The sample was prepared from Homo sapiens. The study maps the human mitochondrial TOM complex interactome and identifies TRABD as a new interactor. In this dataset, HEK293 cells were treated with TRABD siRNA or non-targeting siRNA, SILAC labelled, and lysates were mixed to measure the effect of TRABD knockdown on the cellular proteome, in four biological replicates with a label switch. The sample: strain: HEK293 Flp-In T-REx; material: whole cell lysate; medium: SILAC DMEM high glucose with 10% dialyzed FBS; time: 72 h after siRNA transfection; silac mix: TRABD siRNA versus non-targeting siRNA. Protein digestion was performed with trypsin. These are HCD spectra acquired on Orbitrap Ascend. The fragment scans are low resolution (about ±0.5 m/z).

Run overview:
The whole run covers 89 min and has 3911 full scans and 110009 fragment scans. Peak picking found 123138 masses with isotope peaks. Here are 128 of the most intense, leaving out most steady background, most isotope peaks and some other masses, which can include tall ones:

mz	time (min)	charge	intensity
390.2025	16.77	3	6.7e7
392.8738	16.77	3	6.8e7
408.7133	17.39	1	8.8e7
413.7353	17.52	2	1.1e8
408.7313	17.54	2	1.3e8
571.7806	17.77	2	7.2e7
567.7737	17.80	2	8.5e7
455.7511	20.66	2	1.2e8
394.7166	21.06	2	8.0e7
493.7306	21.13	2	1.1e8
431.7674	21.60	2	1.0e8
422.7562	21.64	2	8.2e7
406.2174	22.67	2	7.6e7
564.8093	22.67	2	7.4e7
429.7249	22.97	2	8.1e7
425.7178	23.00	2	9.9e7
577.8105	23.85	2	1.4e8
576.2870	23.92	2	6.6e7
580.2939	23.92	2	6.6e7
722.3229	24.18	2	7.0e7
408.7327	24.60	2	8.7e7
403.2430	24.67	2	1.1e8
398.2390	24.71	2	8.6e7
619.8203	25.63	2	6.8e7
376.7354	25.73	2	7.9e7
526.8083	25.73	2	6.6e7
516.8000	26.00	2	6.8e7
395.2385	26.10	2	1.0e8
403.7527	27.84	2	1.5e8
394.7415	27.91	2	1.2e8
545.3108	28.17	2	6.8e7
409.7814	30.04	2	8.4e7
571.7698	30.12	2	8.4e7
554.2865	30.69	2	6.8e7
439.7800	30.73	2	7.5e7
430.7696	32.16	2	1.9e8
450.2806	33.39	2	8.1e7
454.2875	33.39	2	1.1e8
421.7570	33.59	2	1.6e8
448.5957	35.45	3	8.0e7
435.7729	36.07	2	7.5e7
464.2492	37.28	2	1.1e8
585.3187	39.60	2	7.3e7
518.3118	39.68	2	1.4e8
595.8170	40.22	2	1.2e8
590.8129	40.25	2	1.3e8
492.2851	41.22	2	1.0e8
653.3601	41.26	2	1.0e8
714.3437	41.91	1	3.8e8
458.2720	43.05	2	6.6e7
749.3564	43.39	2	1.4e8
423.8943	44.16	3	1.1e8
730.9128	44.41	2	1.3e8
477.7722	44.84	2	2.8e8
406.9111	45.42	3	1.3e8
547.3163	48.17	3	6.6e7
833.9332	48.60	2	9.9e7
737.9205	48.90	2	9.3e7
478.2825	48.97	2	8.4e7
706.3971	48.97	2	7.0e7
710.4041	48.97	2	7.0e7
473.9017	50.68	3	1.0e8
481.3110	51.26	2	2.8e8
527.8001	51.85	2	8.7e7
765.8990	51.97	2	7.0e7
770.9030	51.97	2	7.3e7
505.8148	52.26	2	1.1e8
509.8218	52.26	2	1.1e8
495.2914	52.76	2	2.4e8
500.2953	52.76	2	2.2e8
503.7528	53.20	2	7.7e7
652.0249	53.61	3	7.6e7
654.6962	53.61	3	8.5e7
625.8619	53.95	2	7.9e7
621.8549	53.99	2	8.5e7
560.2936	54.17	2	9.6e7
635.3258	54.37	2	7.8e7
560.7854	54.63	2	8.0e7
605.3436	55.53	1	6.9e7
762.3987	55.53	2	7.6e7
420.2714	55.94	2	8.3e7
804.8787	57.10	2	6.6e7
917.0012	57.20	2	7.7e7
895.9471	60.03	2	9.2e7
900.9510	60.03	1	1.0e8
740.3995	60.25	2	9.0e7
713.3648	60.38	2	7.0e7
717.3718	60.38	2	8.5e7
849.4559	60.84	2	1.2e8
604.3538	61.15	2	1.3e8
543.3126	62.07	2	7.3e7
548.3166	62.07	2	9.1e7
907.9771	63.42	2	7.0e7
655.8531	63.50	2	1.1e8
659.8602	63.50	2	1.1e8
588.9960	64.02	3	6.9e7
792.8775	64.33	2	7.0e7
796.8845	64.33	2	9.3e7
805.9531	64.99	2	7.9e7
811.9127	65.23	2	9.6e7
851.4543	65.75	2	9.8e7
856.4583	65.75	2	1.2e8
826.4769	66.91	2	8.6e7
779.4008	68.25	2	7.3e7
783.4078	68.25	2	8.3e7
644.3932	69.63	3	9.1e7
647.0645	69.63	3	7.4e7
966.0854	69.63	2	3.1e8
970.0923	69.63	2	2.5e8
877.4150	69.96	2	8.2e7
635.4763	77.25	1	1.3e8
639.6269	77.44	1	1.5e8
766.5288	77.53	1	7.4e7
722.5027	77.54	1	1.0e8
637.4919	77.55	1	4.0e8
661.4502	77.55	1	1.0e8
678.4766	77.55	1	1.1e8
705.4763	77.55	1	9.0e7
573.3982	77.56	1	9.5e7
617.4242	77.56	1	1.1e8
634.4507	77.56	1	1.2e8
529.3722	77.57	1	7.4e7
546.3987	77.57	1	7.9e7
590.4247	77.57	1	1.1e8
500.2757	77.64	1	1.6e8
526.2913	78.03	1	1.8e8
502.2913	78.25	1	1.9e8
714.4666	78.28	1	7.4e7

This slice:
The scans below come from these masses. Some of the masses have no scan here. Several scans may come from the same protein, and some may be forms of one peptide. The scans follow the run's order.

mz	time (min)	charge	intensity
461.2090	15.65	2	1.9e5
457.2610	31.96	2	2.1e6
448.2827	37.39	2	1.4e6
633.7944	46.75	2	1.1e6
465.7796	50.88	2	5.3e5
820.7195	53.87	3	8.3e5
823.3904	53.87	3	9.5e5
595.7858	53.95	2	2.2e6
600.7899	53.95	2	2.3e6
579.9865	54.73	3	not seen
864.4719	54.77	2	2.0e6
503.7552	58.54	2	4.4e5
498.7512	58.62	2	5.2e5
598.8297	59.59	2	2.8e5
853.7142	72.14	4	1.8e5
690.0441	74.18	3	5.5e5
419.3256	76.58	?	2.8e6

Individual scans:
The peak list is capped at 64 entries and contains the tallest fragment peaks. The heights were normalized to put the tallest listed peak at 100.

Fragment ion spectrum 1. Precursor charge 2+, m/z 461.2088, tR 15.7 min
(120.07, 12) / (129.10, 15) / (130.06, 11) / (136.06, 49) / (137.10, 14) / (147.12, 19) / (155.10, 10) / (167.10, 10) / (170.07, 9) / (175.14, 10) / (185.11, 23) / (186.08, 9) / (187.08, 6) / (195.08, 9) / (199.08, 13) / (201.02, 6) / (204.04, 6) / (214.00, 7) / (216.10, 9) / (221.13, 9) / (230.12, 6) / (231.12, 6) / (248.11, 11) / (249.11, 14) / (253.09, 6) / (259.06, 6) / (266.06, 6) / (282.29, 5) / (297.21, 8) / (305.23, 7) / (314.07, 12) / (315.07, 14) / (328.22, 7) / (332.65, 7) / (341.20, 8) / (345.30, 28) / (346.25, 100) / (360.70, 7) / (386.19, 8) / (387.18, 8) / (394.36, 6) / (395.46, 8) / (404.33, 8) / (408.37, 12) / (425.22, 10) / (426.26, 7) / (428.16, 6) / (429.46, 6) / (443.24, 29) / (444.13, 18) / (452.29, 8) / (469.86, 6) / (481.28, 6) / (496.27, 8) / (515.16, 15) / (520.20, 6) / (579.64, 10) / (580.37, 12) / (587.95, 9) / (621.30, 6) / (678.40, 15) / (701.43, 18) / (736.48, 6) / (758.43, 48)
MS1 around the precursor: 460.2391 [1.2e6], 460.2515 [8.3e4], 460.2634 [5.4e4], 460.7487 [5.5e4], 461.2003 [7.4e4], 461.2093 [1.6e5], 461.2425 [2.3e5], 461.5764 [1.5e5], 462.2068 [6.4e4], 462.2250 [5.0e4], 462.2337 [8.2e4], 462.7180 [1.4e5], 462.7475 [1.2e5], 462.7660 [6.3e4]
Identified fragments: 185.11 [y1 +R(+10)]; 515.16 [y4 +AQM]; 701.43 [y6 +GE]; 758.43 [y7 +G]; 221.13 [b2 +YG]; 167.10 [y1-18]; 452.29 [precursor-18^2+]
Peptide: YGGEAQMR(+10), probability 99%
Protein: Nuclear pore complex protein Nup155 (NUP155, O75694)

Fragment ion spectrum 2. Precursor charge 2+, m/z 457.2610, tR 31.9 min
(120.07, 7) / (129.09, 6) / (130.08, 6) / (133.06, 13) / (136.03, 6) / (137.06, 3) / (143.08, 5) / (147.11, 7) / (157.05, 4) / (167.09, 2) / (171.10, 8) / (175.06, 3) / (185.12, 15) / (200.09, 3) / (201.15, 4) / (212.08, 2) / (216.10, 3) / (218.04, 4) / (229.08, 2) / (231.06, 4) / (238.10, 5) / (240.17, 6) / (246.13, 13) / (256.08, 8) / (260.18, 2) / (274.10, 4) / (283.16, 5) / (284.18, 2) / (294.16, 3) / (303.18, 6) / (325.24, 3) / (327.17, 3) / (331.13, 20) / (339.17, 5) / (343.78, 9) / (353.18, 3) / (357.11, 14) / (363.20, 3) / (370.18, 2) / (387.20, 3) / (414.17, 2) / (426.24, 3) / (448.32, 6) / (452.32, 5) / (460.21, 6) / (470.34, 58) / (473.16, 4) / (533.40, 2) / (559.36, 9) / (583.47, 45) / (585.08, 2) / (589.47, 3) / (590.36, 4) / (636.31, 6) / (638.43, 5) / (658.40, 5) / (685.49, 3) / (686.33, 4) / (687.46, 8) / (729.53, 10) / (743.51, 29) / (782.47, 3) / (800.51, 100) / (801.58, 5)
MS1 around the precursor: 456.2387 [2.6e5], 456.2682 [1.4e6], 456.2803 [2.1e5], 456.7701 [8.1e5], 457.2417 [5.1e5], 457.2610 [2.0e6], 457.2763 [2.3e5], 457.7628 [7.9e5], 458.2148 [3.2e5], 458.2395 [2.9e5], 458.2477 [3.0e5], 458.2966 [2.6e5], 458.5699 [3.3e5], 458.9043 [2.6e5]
Identified fragments: 185.12 [y1 +R(+10)]; 256.08 [y2 +A]; 357.11 [y3 +T]; 470.34 [y4 +I]; 583.47 [y5 +I]; 743.51 [y6 +C(cam)]; 800.51 [y7 +G]; 171.10 [b2 +IG]; 331.13 [b3 +C(cam)]; 658.40 [b6 +IIT]; 729.53 [b7 +A]; 167.09 [y1-18]; 339.17 [y3-18]; 452.32 [y4-18]; 782.47 [y7-18]; 426.24 [b4-18]; 143.08 [a2]; 303.18 [a3]; 801.58 [y7 isotope]
Peptide: IGC(cam)IITAR(+10), probability 99%
Protein: Aminoacyl tRNA synthase complex-interacting multifunctional protein 1 (AIMP1, Q12904)

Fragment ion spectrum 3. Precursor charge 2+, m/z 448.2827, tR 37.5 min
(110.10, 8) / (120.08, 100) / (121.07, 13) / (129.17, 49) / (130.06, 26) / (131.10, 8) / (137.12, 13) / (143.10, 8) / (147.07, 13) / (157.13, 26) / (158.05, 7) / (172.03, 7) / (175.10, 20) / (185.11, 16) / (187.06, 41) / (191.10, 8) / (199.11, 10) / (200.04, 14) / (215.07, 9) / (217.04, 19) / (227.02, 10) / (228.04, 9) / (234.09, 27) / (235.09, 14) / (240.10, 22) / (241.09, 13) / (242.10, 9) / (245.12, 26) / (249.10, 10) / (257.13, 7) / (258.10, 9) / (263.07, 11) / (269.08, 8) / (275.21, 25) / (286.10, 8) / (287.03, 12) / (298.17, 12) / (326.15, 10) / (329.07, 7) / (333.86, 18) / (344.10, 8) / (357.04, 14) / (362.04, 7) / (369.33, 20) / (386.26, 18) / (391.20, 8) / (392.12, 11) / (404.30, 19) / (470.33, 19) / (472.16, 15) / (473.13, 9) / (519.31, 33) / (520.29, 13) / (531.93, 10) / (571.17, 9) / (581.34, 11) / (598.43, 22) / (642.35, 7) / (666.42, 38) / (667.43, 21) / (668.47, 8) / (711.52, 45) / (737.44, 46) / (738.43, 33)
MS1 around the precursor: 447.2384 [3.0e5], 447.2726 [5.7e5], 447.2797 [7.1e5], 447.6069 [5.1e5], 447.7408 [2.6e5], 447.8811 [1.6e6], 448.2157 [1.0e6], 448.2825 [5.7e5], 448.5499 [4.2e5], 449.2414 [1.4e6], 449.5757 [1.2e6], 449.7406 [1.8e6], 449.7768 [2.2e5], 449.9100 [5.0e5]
Identified fragments: 470.33 [y4]; 711.52 [y6 +LQ]; 157.13 [a2]; 185.11 [y1 or b2]; 298.17 [y2 or b3]; 598.43 [y5 or b6]
Peptide: AILQATLR(+10), probability 70%
Protein: Aminoacyl tRNA synthase complex-interacting multifunctional protein 1 (AIMP1, Q12904), if the peptide is right

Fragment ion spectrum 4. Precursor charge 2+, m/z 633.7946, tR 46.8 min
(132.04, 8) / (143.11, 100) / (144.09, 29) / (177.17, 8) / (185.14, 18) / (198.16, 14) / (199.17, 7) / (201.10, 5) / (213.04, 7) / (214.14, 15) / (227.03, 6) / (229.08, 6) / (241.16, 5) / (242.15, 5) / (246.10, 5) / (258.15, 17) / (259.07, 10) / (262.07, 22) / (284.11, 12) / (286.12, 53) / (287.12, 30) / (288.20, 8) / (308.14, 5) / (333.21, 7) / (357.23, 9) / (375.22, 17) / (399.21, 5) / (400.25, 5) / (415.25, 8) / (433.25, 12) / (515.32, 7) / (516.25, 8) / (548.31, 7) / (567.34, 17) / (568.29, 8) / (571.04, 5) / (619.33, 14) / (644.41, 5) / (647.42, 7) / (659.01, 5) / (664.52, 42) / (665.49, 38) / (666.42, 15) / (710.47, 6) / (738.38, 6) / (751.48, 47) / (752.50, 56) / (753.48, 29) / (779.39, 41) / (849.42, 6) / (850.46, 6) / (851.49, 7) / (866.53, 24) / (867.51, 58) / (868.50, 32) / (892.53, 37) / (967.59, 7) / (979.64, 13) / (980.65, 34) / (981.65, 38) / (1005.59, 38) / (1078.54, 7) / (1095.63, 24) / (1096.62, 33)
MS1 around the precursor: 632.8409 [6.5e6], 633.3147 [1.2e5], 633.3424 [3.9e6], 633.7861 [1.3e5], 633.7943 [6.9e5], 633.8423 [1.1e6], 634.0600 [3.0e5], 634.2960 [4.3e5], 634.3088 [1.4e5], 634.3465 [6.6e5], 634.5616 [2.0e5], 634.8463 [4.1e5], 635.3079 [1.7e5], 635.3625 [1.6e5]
Identified fragments: 185.14 [y1 +R(+10)]; 433.25 [y3 +TF]; 548.31 [y4 +D]; 619.33 [y5 +A]; 779.39 [y6 +C(cam)]; 892.53 [y7 +I]; 1005.59 [y8 +L]; 262.07 [b2 +TC(cam)]; 375.22 [b3 +L]; 415.25 [y3-18]; 357.23 [b3-18]
Peptide: TC(cam)LIC(cam)ADTFR(+10), probability 90%
Protein: Signal recognition particle subunit SRP54 (SRP54, P61011)

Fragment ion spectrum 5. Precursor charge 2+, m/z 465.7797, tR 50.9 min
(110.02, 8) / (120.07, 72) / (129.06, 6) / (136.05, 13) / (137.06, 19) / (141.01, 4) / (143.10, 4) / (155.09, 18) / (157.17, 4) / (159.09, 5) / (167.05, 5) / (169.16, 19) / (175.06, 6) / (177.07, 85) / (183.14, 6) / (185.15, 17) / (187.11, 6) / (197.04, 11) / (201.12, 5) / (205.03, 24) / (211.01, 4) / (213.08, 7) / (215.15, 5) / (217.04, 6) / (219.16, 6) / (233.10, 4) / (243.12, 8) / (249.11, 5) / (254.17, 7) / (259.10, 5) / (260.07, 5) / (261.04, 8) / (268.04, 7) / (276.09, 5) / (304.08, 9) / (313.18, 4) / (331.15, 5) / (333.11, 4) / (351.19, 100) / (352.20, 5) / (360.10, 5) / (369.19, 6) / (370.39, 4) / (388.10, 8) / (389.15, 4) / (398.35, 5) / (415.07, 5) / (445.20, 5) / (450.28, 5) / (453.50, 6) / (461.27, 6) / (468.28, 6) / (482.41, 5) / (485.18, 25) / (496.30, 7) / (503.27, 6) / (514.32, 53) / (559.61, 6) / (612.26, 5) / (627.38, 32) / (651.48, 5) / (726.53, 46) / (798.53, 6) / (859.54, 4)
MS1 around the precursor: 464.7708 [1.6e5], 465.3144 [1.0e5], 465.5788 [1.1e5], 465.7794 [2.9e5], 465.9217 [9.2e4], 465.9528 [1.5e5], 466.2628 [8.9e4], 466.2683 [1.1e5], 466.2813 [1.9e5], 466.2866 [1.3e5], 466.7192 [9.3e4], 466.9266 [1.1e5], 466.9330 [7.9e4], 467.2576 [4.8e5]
Identified fragments: 155.09 [y1 +K(+8)]; 254.17 [y2 +V]; 351.19 [y3 +P]; 514.32 [y4 +Y]; 627.38 [y5 +L]; 726.53 [y6 +V]; 205.03 [b2 +GF]; 304.08 [b3 +V]; 137.06 [y1-18]; 496.30 [y4-18]; 187.11 [b2-18]; 177.07 [a2]; 276.09 [a3]; 120.07 [imm F]; 136.05 [imm Y]; 352.20 [y3 isotope]
Peptide: GFVLYPVK(+8), probability 99%
Protein: DNA-directed RNA polymerase II subunit RPB7 (POLR2G, P62487)

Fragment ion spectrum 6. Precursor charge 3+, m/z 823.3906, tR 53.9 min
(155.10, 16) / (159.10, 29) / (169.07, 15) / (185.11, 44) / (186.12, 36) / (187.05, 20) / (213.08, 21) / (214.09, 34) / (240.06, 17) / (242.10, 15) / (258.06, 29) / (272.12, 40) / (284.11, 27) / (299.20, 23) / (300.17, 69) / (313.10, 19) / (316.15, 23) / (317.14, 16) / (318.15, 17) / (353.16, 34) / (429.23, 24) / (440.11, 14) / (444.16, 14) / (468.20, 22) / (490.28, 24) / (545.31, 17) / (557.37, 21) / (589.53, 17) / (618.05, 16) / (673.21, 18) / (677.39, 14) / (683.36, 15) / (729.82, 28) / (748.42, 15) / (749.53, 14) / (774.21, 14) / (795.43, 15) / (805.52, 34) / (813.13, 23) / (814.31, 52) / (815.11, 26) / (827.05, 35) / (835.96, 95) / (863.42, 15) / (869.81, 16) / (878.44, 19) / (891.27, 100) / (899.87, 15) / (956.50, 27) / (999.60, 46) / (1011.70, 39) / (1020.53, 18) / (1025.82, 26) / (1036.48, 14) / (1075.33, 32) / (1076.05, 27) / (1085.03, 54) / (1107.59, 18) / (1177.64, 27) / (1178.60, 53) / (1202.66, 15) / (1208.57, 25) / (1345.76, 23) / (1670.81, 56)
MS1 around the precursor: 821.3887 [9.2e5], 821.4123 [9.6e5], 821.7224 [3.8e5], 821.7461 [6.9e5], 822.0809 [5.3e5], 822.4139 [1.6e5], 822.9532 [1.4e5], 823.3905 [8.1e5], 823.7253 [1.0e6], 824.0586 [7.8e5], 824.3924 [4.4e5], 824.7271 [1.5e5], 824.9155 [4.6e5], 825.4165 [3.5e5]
Identified fragments: 155.10 [y1 +K(+8)]; 318.15 [y2 +Y]; 490.28 [y4 +AT]; 589.53 [y5 +V]; 878.44 [y7 +EC(cam)]; 1107.59 [y9 +ND]; 1208.57 [y10 +T]; 1345.76 [y11 +H]; 673.21 [y11^2+]; 1670.81 [y14 +PDL]; 835.96 [y14^2+]; 899.87 [y15^2+ +Q]; 956.50 [y16^2+ +I]; 1020.53 [y17^2+ +Q]; 1085.03 [y18^2+ +E]; 300.17 [b2 +IW]; 429.23 [b3 +E]; 557.37 [b4 +Q]; 1025.82 [b17^2+]; 827.05 [y14-18^2+]; 1011.70 [y17-18^2+]; 272.12 [a2]; 1076.05 [b18^2+ or y18-18^2+]; 159.10 [imm W]
Peptide: IWEQIQPDLHTNDEC(cam)VATYK(+8), probability 99%
Protein: Aminoacyl tRNA synthase complex-interacting multifunctional protein 1 (AIMP1, Q12904)

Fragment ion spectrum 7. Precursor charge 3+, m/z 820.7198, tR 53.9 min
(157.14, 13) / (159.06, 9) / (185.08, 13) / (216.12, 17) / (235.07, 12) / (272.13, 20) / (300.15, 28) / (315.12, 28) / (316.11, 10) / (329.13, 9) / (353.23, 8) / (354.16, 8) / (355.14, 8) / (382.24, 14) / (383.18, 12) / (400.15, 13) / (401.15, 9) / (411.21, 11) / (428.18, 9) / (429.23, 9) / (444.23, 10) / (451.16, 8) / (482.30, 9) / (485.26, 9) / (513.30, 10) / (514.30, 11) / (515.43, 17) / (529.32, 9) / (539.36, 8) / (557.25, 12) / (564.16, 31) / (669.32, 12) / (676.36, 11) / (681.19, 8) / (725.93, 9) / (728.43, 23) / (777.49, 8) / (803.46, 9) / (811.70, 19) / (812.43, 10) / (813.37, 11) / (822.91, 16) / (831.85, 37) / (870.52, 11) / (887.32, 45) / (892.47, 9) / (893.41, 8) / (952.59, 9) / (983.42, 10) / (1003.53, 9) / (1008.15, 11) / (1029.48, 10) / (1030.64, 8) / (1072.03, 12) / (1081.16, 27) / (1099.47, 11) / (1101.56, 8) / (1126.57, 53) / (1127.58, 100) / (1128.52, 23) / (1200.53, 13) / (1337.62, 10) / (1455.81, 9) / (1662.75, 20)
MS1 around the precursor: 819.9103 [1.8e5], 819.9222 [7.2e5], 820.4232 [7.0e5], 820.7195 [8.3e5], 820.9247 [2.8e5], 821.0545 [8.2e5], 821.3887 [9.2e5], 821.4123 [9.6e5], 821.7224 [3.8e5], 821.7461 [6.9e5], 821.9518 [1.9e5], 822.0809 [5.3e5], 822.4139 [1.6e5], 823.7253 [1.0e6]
Relative to scan 6, the neutral mass is about 8.01 Da lighter. Recurring here: scan 6's b2, b3 and b4. Moved by the same mass: scan 6's y4 to 482.30, y7 to 870.52, y9 to 1099.47, y10 to 1200.53, y11 to 1337.62.
Identified fragments: 411.21 [y3 +TYK]; 482.30 [y4 +A]; 870.52 [y7 +EC(cam)V]; 1099.47 [y9 +ND]; 1200.53 [y10 +T]; 1337.62 [y11 +H]; 669.32 [y11^2+]; 725.93 [y12^2+ +L]; 1662.75 [y14 +PD]; 831.85 [y14^2+]; 952.59 [y16^2+ +IQ]; 1081.16 [y18^2+ +EQ]; 300.15 [b2 +IW]; 429.23 [b3 +E]; 557.25 [b4 +Q]; 681.19 [b11^2+]; 564.16 [y5-17]; 822.91 [y14-18^2+]; 1072.03 [y18-18^2+]; 539.36 [b4-18]; 272.13 [a2]; 529.32 [a4]; 887.32 [y15-18^2+ or y15-17^2+]; 159.06 [imm W]
Peptide: IWEQIQPDLHTNDEC(cam)VATYK, probability 99%
Protein: Aminoacyl tRNA synthase complex-interacting multifunctional protein 1 (AIMP1, Q12904)

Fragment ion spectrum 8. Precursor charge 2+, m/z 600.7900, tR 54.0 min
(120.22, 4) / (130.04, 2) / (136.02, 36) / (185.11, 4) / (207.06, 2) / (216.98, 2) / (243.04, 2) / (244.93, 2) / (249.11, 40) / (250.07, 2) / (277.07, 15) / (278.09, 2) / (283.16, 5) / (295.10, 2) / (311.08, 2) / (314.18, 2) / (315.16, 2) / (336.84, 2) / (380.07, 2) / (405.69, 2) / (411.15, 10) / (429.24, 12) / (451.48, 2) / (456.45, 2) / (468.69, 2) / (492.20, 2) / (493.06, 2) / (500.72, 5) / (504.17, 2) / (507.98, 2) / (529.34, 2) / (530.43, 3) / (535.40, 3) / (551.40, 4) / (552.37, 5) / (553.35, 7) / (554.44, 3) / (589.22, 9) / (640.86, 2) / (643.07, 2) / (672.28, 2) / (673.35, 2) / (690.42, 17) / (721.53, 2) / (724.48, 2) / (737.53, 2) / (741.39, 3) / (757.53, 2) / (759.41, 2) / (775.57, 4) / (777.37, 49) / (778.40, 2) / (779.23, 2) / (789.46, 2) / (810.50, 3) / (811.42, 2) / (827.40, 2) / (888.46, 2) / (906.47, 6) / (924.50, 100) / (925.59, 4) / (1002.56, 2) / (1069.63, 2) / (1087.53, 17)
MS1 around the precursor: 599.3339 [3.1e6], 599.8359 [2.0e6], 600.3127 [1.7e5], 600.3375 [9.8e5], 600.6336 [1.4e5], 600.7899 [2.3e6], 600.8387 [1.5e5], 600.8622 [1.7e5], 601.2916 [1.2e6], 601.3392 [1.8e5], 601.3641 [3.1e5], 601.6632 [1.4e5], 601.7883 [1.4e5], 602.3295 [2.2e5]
Identified fragments: 185.11 [y1 +R(+10)]; 429.24 [y3 +PF]; 589.22 [y4 +C(cam)]; 295.10 [y4^2+]; 690.42 [y5 +T]; 777.37 [y6 +S]; 924.50 [y7 +F]; 1087.53 [y8 +Y]; 277.07 [b2 +LY]; 314.18 [y2-18]; 411.15 [y3-18]; 672.28 [y5-18]; 673.35 [y5-17]; 759.41 [y6-18]; 906.47 [y7-18]; 249.11 [a2]; 120.22 [imm F]; 136.02 [imm Y]; 778.40 [y6 isotope]; 925.59 [y7 isotope]
Peptide: LYFSTC(cam)PFR(+10), probability 99%
Protein: Nuclear pore complex protein Nup155 (NUP155, O75694)

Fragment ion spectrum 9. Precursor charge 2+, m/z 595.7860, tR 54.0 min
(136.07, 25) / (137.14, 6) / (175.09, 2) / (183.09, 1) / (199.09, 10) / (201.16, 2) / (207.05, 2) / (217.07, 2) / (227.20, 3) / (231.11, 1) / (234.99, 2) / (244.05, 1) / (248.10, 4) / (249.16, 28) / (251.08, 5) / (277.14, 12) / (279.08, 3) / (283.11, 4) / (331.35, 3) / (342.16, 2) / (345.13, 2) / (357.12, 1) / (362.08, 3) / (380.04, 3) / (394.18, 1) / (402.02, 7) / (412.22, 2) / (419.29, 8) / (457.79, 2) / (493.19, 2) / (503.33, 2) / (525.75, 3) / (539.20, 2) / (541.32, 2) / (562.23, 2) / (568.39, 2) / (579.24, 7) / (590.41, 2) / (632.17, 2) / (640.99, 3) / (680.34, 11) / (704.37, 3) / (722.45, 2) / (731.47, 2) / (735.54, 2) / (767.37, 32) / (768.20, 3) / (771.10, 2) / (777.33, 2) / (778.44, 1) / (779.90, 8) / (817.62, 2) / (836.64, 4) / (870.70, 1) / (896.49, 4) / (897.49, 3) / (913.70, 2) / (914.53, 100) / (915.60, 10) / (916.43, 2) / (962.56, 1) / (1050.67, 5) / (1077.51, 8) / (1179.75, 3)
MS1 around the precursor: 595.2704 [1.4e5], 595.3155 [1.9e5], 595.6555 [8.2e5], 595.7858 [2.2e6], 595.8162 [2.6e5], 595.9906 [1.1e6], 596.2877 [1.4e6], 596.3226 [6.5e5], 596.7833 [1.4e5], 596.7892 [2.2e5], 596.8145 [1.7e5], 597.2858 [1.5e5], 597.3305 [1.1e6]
Compared with scan 8, this peptide measures about 10.01 Da lighter. Recurring here: that scan's b2. Shifted by that mass: that scan's y1 to 175.09, y3 to 419.29, y4 to 579.24, y5 to 680.34, y6 to 767.37.
Identified fragments: 175.09 [y1 +R]; 419.29 [y3 +PF]; 579.24 [y4 +C(cam)]; 680.34 [y5 +T]; 767.37 [y6 +S]; 914.53 [y7 +F]; 457.79 [y7^2+]; 1077.51 [y8 +Y]; 277.14 [b2 +LY]; 896.49 [y7-18]; 249.16 [a2]; 136.07 [imm Y]; 768.20 [y6 isotope]; 915.60 [y7 isotope]
Peptide: LYFSTC(cam)PFR, probability 99%
Protein: Nuclear pore complex protein Nup155 (NUP155, O75694)

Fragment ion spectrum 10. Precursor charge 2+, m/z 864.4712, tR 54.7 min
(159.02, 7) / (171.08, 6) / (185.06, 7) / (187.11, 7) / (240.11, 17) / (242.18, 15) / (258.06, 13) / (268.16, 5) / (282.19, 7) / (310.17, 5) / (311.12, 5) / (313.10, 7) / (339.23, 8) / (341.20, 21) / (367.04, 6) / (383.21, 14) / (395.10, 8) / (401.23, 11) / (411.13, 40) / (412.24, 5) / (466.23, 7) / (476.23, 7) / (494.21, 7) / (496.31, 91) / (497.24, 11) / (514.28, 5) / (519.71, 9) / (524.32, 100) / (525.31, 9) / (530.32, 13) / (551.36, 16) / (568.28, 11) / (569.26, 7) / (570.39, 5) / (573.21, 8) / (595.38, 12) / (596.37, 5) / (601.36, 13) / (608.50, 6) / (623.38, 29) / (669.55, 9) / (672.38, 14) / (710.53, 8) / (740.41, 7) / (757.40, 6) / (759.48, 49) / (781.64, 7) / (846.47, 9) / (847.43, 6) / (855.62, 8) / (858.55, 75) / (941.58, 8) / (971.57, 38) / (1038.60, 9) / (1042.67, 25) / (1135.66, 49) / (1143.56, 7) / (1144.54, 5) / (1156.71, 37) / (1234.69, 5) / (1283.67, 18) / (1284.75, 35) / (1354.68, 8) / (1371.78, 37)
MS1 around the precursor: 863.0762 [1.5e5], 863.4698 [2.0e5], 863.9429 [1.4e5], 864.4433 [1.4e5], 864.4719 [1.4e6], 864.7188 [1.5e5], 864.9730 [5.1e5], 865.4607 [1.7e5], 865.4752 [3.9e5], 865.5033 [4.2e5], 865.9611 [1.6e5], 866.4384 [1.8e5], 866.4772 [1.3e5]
Identified fragments: 530.32 [y5]; 601.36 [y6 +A]; 672.38 [y7 +A]; 759.48 [y8 +S]; 858.55 [y9 +V]; 971.57 [y10 +I]; 1042.67 [y11 +A]; 1156.71 [y12 +N]; 1284.75 [y13 +Q]; 1371.78 [y14 +S]; 171.08 [b2 +VA]; 258.06 [b3 +S]; 757.40 [b8]; 341.20 [y3-18]; 1354.68 [y14-17]; 240.11 [b3-18]; 339.23 [b4-18]; 740.41 [b8-17]; 1038.60 [b11-18]; 941.58 [a10]; 855.62 [precursor-18^2+]
Peptide: VASVSQNAIVSAAGNIAR, probability 99%
Protein: Nuclear pore complex protein Nup155 (NUP155, O75694)

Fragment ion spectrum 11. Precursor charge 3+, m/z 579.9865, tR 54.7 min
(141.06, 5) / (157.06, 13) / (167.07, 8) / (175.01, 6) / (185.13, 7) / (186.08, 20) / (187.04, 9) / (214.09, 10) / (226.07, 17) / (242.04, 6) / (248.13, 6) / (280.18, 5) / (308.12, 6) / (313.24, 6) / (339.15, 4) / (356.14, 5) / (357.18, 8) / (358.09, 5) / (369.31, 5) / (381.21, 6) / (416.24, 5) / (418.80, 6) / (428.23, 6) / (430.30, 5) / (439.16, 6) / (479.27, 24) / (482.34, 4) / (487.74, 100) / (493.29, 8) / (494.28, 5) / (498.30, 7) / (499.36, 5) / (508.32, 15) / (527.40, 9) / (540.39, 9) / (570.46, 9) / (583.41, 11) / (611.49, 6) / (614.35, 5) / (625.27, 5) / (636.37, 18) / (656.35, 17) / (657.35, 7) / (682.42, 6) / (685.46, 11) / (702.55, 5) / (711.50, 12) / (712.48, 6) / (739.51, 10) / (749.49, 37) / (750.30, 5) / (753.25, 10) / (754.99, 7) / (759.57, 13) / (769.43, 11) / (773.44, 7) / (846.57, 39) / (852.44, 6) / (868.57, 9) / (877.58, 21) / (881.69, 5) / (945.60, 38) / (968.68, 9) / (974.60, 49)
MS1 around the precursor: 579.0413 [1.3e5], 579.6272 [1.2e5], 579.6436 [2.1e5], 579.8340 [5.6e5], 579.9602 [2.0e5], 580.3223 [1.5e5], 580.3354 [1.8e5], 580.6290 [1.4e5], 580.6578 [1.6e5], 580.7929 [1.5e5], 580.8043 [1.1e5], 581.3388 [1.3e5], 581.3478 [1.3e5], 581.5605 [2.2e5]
Relative to scan 10, this peptide measures about 10.01 Da heavier. Shifted by that mass: scan 10's y5 to 540.39, y6 to 611.49, y7 to 682.42, y8 to 769.43, y9 to 868.57.
Identified fragments: 369.31 [y3 +IAR(+10)]; 540.39 [y5 +GN]; 611.49 [y6 +A]; 682.42 [y7 +A]; 769.43 [y8 +S]; 868.57 [y9 +V]; 357.18 [b4]; 685.46 [b15^2+]; 739.51 [b8-18]
Peptide: VASVSQNAIVSAAGNIAR(+10), probability 90%
Protein: Nuclear pore complex protein Nup155 (NUP155, O75694)

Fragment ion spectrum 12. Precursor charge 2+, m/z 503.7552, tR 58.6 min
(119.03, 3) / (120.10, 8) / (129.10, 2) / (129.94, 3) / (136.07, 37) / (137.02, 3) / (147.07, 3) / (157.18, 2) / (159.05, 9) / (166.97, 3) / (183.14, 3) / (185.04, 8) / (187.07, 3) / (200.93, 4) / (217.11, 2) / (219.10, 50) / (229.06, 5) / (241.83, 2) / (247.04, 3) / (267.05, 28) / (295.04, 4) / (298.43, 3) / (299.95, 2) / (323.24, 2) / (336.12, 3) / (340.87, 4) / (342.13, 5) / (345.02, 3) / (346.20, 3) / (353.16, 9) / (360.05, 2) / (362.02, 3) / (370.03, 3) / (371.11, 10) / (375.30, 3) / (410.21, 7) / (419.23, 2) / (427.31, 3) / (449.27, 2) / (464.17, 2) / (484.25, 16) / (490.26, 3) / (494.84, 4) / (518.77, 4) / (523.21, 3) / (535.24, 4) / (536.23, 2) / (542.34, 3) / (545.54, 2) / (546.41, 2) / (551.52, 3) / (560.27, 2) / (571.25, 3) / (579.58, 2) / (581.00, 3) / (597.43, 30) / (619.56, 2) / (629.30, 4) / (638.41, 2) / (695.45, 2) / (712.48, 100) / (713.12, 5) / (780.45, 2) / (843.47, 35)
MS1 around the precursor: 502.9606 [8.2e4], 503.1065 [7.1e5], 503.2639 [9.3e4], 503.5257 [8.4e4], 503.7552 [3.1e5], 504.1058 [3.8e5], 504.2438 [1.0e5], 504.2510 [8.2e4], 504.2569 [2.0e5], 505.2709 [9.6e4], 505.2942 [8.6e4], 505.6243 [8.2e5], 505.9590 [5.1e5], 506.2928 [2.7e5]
Identified fragments: 185.04 [y1 +R(+10)]; 371.11 [y2 +W]; 484.25 [y3 +L]; 597.43 [y4 +L]; 712.48 [y5 +D]; 843.47 [y6 +M]; 295.04 [b2 +YM]; 410.21 [b3 +D]; 523.21 [b4 +L]; 353.16 [y2-18]; 267.05 [a2]; 159.05 [imm W]
Peptide: YMDLLWR(+10), probability 99%
Protein: Nuclear pore complex protein Nup155 (NUP155, O75694)

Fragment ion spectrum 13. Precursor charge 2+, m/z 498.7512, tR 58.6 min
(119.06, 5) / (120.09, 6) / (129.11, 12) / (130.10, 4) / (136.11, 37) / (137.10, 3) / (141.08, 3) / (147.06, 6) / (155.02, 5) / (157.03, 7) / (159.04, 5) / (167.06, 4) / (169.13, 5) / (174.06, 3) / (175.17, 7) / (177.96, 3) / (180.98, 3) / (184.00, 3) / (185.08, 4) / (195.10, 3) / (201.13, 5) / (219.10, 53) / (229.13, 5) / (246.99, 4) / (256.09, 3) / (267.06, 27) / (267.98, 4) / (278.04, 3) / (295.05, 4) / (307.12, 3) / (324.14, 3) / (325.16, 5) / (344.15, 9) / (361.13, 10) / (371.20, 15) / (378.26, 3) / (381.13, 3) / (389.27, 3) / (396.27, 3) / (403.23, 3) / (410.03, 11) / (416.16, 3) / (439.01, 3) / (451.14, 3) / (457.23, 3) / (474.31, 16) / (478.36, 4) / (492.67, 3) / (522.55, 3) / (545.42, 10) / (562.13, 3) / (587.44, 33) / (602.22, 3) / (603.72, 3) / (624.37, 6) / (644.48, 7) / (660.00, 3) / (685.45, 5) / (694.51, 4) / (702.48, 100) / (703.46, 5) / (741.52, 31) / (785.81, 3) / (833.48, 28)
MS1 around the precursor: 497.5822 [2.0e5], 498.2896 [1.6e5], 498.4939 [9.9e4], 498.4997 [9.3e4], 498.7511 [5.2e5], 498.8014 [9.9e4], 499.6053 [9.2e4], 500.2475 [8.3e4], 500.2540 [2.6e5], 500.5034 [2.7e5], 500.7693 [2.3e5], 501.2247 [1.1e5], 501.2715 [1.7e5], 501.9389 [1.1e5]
Against scan 12, this peptide measures about 10.01 Da lighter. Recurring here: scan 12's b3. Shifted by that mass: that scan's y1 to 175.17, y2 to 361.13, y3 to 474.31, y4 to 587.44, y5 to 702.48.
Identified fragments: 175.17 [y1 +R]; 361.13 [y2 +W]; 474.31 [y3 +L]; 587.44 [y4 +L]; 702.48 [y5 +D]; 833.48 [y6 +M]; 410.03 [b3 +YMD]; 344.15 [y2-17]; 685.45 [y5-17]; 267.06 [a2]; 159.04 [imm W]; 703.46 [y5 isotope]
Peptide: YMDLLWR, probability 99%
Protein: Nuclear pore complex protein Nup155 (NUP155, O75694)

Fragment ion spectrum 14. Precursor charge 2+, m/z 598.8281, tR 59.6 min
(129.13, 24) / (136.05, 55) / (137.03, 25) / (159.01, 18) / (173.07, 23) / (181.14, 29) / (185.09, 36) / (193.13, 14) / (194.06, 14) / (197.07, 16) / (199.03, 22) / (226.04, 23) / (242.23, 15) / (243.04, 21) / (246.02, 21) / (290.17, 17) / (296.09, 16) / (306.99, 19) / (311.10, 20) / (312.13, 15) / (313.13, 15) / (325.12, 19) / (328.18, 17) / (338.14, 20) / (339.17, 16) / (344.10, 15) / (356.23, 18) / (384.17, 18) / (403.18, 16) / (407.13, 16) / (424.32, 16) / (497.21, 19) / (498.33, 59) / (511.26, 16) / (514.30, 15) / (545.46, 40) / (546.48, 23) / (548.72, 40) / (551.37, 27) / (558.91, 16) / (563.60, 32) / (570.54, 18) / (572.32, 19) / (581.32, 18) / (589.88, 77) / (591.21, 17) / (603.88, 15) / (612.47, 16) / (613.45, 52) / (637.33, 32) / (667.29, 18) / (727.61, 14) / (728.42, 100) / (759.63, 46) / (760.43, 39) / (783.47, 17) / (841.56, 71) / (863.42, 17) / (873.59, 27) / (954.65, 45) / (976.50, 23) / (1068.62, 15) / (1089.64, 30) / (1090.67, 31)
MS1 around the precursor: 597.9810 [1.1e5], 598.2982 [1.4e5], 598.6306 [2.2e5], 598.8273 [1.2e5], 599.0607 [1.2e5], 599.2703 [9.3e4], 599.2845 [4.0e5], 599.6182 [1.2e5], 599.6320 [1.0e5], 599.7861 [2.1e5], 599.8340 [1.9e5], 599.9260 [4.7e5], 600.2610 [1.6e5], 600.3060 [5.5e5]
Identified fragments: 185.09 [y1 +R(+10)]; 498.33 [y4 +LVT]; 613.45 [y5 +D]; 728.42 [y6 +D]; 841.56 [y7 +L]; 954.65 [y8 +L]; 1068.62 [y9 +N]; 243.04 [b2 +QN]; 356.23 [b3 +L]; 338.14 [b3-18]; 328.18 [a3]; 589.88 [precursor-18^2+]
Peptide: QNLLDDLVTR(+10), probability 99%
Protein: Syntaxin-8 (STX8, Q9UNK0)

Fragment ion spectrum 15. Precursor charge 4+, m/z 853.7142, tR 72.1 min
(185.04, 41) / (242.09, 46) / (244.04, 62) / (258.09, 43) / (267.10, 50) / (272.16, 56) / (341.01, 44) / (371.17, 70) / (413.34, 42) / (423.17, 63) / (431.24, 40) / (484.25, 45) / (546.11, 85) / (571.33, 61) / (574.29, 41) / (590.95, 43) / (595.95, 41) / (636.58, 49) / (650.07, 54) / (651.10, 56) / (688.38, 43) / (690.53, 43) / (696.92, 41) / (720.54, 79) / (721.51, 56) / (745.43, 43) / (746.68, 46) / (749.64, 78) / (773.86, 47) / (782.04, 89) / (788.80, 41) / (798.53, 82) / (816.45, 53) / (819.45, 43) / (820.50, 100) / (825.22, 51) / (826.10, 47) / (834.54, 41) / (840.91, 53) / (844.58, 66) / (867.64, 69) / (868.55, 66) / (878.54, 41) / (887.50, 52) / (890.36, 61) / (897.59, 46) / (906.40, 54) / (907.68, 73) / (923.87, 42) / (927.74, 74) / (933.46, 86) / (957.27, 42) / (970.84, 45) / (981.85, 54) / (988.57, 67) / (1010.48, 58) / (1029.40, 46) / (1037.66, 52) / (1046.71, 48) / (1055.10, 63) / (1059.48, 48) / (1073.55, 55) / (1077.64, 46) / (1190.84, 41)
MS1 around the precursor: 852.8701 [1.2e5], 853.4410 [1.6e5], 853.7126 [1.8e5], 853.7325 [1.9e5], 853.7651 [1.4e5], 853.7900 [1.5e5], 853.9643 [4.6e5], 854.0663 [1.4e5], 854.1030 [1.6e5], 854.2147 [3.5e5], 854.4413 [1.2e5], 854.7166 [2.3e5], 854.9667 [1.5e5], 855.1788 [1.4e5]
Identified fragments: 185.04 [y1 +R(+10)]; 749.64 [y7]; 820.50 [y8 +A]; 1046.71 [y10 +LL]; 890.36 [y16^2+]; 1055.10 [y19^2+ +ENS]; 907.68 [b8]; 1190.84 [b11 +IAV]; 595.95 [b11^2+]; 341.01 [y3 or b6^2+]; 933.46 [y9 or y17^2+]
Peptide: SVFK(+8)PIVQIAVIENSESLDC(cam)QLLAVTHAGVR(+10), probability 99%
Protein: Nuclear pore complex protein Nup155 (NUP155, O75694)

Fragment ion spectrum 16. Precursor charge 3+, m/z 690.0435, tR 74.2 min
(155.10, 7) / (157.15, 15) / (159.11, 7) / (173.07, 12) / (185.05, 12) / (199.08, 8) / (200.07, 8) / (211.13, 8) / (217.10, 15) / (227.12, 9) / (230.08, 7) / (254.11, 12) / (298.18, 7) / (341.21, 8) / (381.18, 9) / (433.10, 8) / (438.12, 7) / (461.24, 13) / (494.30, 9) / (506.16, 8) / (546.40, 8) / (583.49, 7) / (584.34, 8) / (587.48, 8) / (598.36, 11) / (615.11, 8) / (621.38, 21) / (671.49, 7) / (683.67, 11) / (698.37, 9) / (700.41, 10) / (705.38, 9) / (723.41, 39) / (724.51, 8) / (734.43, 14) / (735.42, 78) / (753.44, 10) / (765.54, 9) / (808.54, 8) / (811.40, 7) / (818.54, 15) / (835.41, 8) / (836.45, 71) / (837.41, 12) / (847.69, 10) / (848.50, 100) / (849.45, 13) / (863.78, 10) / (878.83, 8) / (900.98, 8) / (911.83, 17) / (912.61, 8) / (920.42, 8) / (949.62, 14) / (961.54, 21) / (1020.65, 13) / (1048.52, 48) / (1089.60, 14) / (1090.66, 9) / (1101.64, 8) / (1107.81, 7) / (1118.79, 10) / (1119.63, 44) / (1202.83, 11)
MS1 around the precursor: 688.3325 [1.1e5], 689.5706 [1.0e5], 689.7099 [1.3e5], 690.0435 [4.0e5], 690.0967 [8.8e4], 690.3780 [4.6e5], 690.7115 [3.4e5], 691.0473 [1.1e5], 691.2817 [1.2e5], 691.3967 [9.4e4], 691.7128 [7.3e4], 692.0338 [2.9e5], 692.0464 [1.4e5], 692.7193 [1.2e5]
Identified fragments: 185.05 [y1 +R(+10)]; 461.24 [y3 +YI]; 621.38 [y4 +C(cam)]; 735.42 [y5 +N]; 848.50 [y6 +I]; 961.54 [y7 +L]; 1048.52 [y8 +S]; 1119.63 [y9 +A]; 381.18 [b3 +DK(+8)E]; 494.30 [b4 +L]; 723.41 [b7 +TGA]; 836.45 [b8 +L]; 949.62 [b9 +I]; 1020.65 [b10 +A]; 1107.81 [b11 +S]; 1101.64 [y9-18]; 835.41 [y15-18^2+]; 705.38 [b7-18]; 818.54 [b8-18]; 1089.60 [b11-18]; 808.54 [a8]; 837.41 [b8 isotope]; 849.45 [y6 isotope]; 1090.66 [b11-18 isotope]
Peptide: DK(+8)ELTGALIASLINC(cam)YIR(+10), probability 99%
Protein: Nuclear pore complex protein Nup155 (NUP155, O75694)

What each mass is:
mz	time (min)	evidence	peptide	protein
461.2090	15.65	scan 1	YGGEAQMR(+10)	NUP155
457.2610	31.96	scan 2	IGC(cam)IITAR(+10)	AIMP1
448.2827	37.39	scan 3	AILQATLR(+10) (uncertain)	AIMP1, if the peptide is right
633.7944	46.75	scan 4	TC(cam)LIC(cam)ADTFR(+10)	SRP54
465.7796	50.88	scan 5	GFVLYPVK(+8)	POLR2G
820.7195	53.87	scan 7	IWEQIQPDLHTNDEC(cam)VATYK	AIMP1
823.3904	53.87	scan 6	IWEQIQPDLHTNDEC(cam)VATYK(+8)	AIMP1
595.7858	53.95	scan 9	LYFSTC(cam)PFR	NUP155
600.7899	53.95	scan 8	LYFSTC(cam)PFR(+10)	NUP155
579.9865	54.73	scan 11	VASVSQNAIVSAAGNIAR(+10)	NUP155
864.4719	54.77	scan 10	VASVSQNAIVSAAGNIAR	NUP155
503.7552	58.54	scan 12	YMDLLWR(+10)	NUP155
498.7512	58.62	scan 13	YMDLLWR	NUP155
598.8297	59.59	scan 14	QNLLDDLVTR(+10)	STX8
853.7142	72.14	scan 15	SVFK(+8)PIVQIAVIENSESLDC(cam)QLLAVTHAGVR(+10)	NUP155
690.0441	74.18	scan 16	DK(+8)ELTGALIASLINC(cam)YIR(+10)	NUP155
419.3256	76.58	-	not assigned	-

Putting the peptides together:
- Scans 1, 8, 9, 10, 11, 12, 13, 15 and 16: 6 peptides of Nuclear pore complex protein Nup155 (NUP155, O75694). These scans cover residues 315-332, 337-376, 576-583, 830-847 and 1077-1083 of its 1391 residues.
- Scans 2, 6 and 7: 2 peptides of Aminoacyl tRNA synthase complex-interacting multifunctional protein 1 (AIMP1, Q12904). These scans cover residues 159-166 and 270-289 of its 312 residues. Scan 3 may belong here too.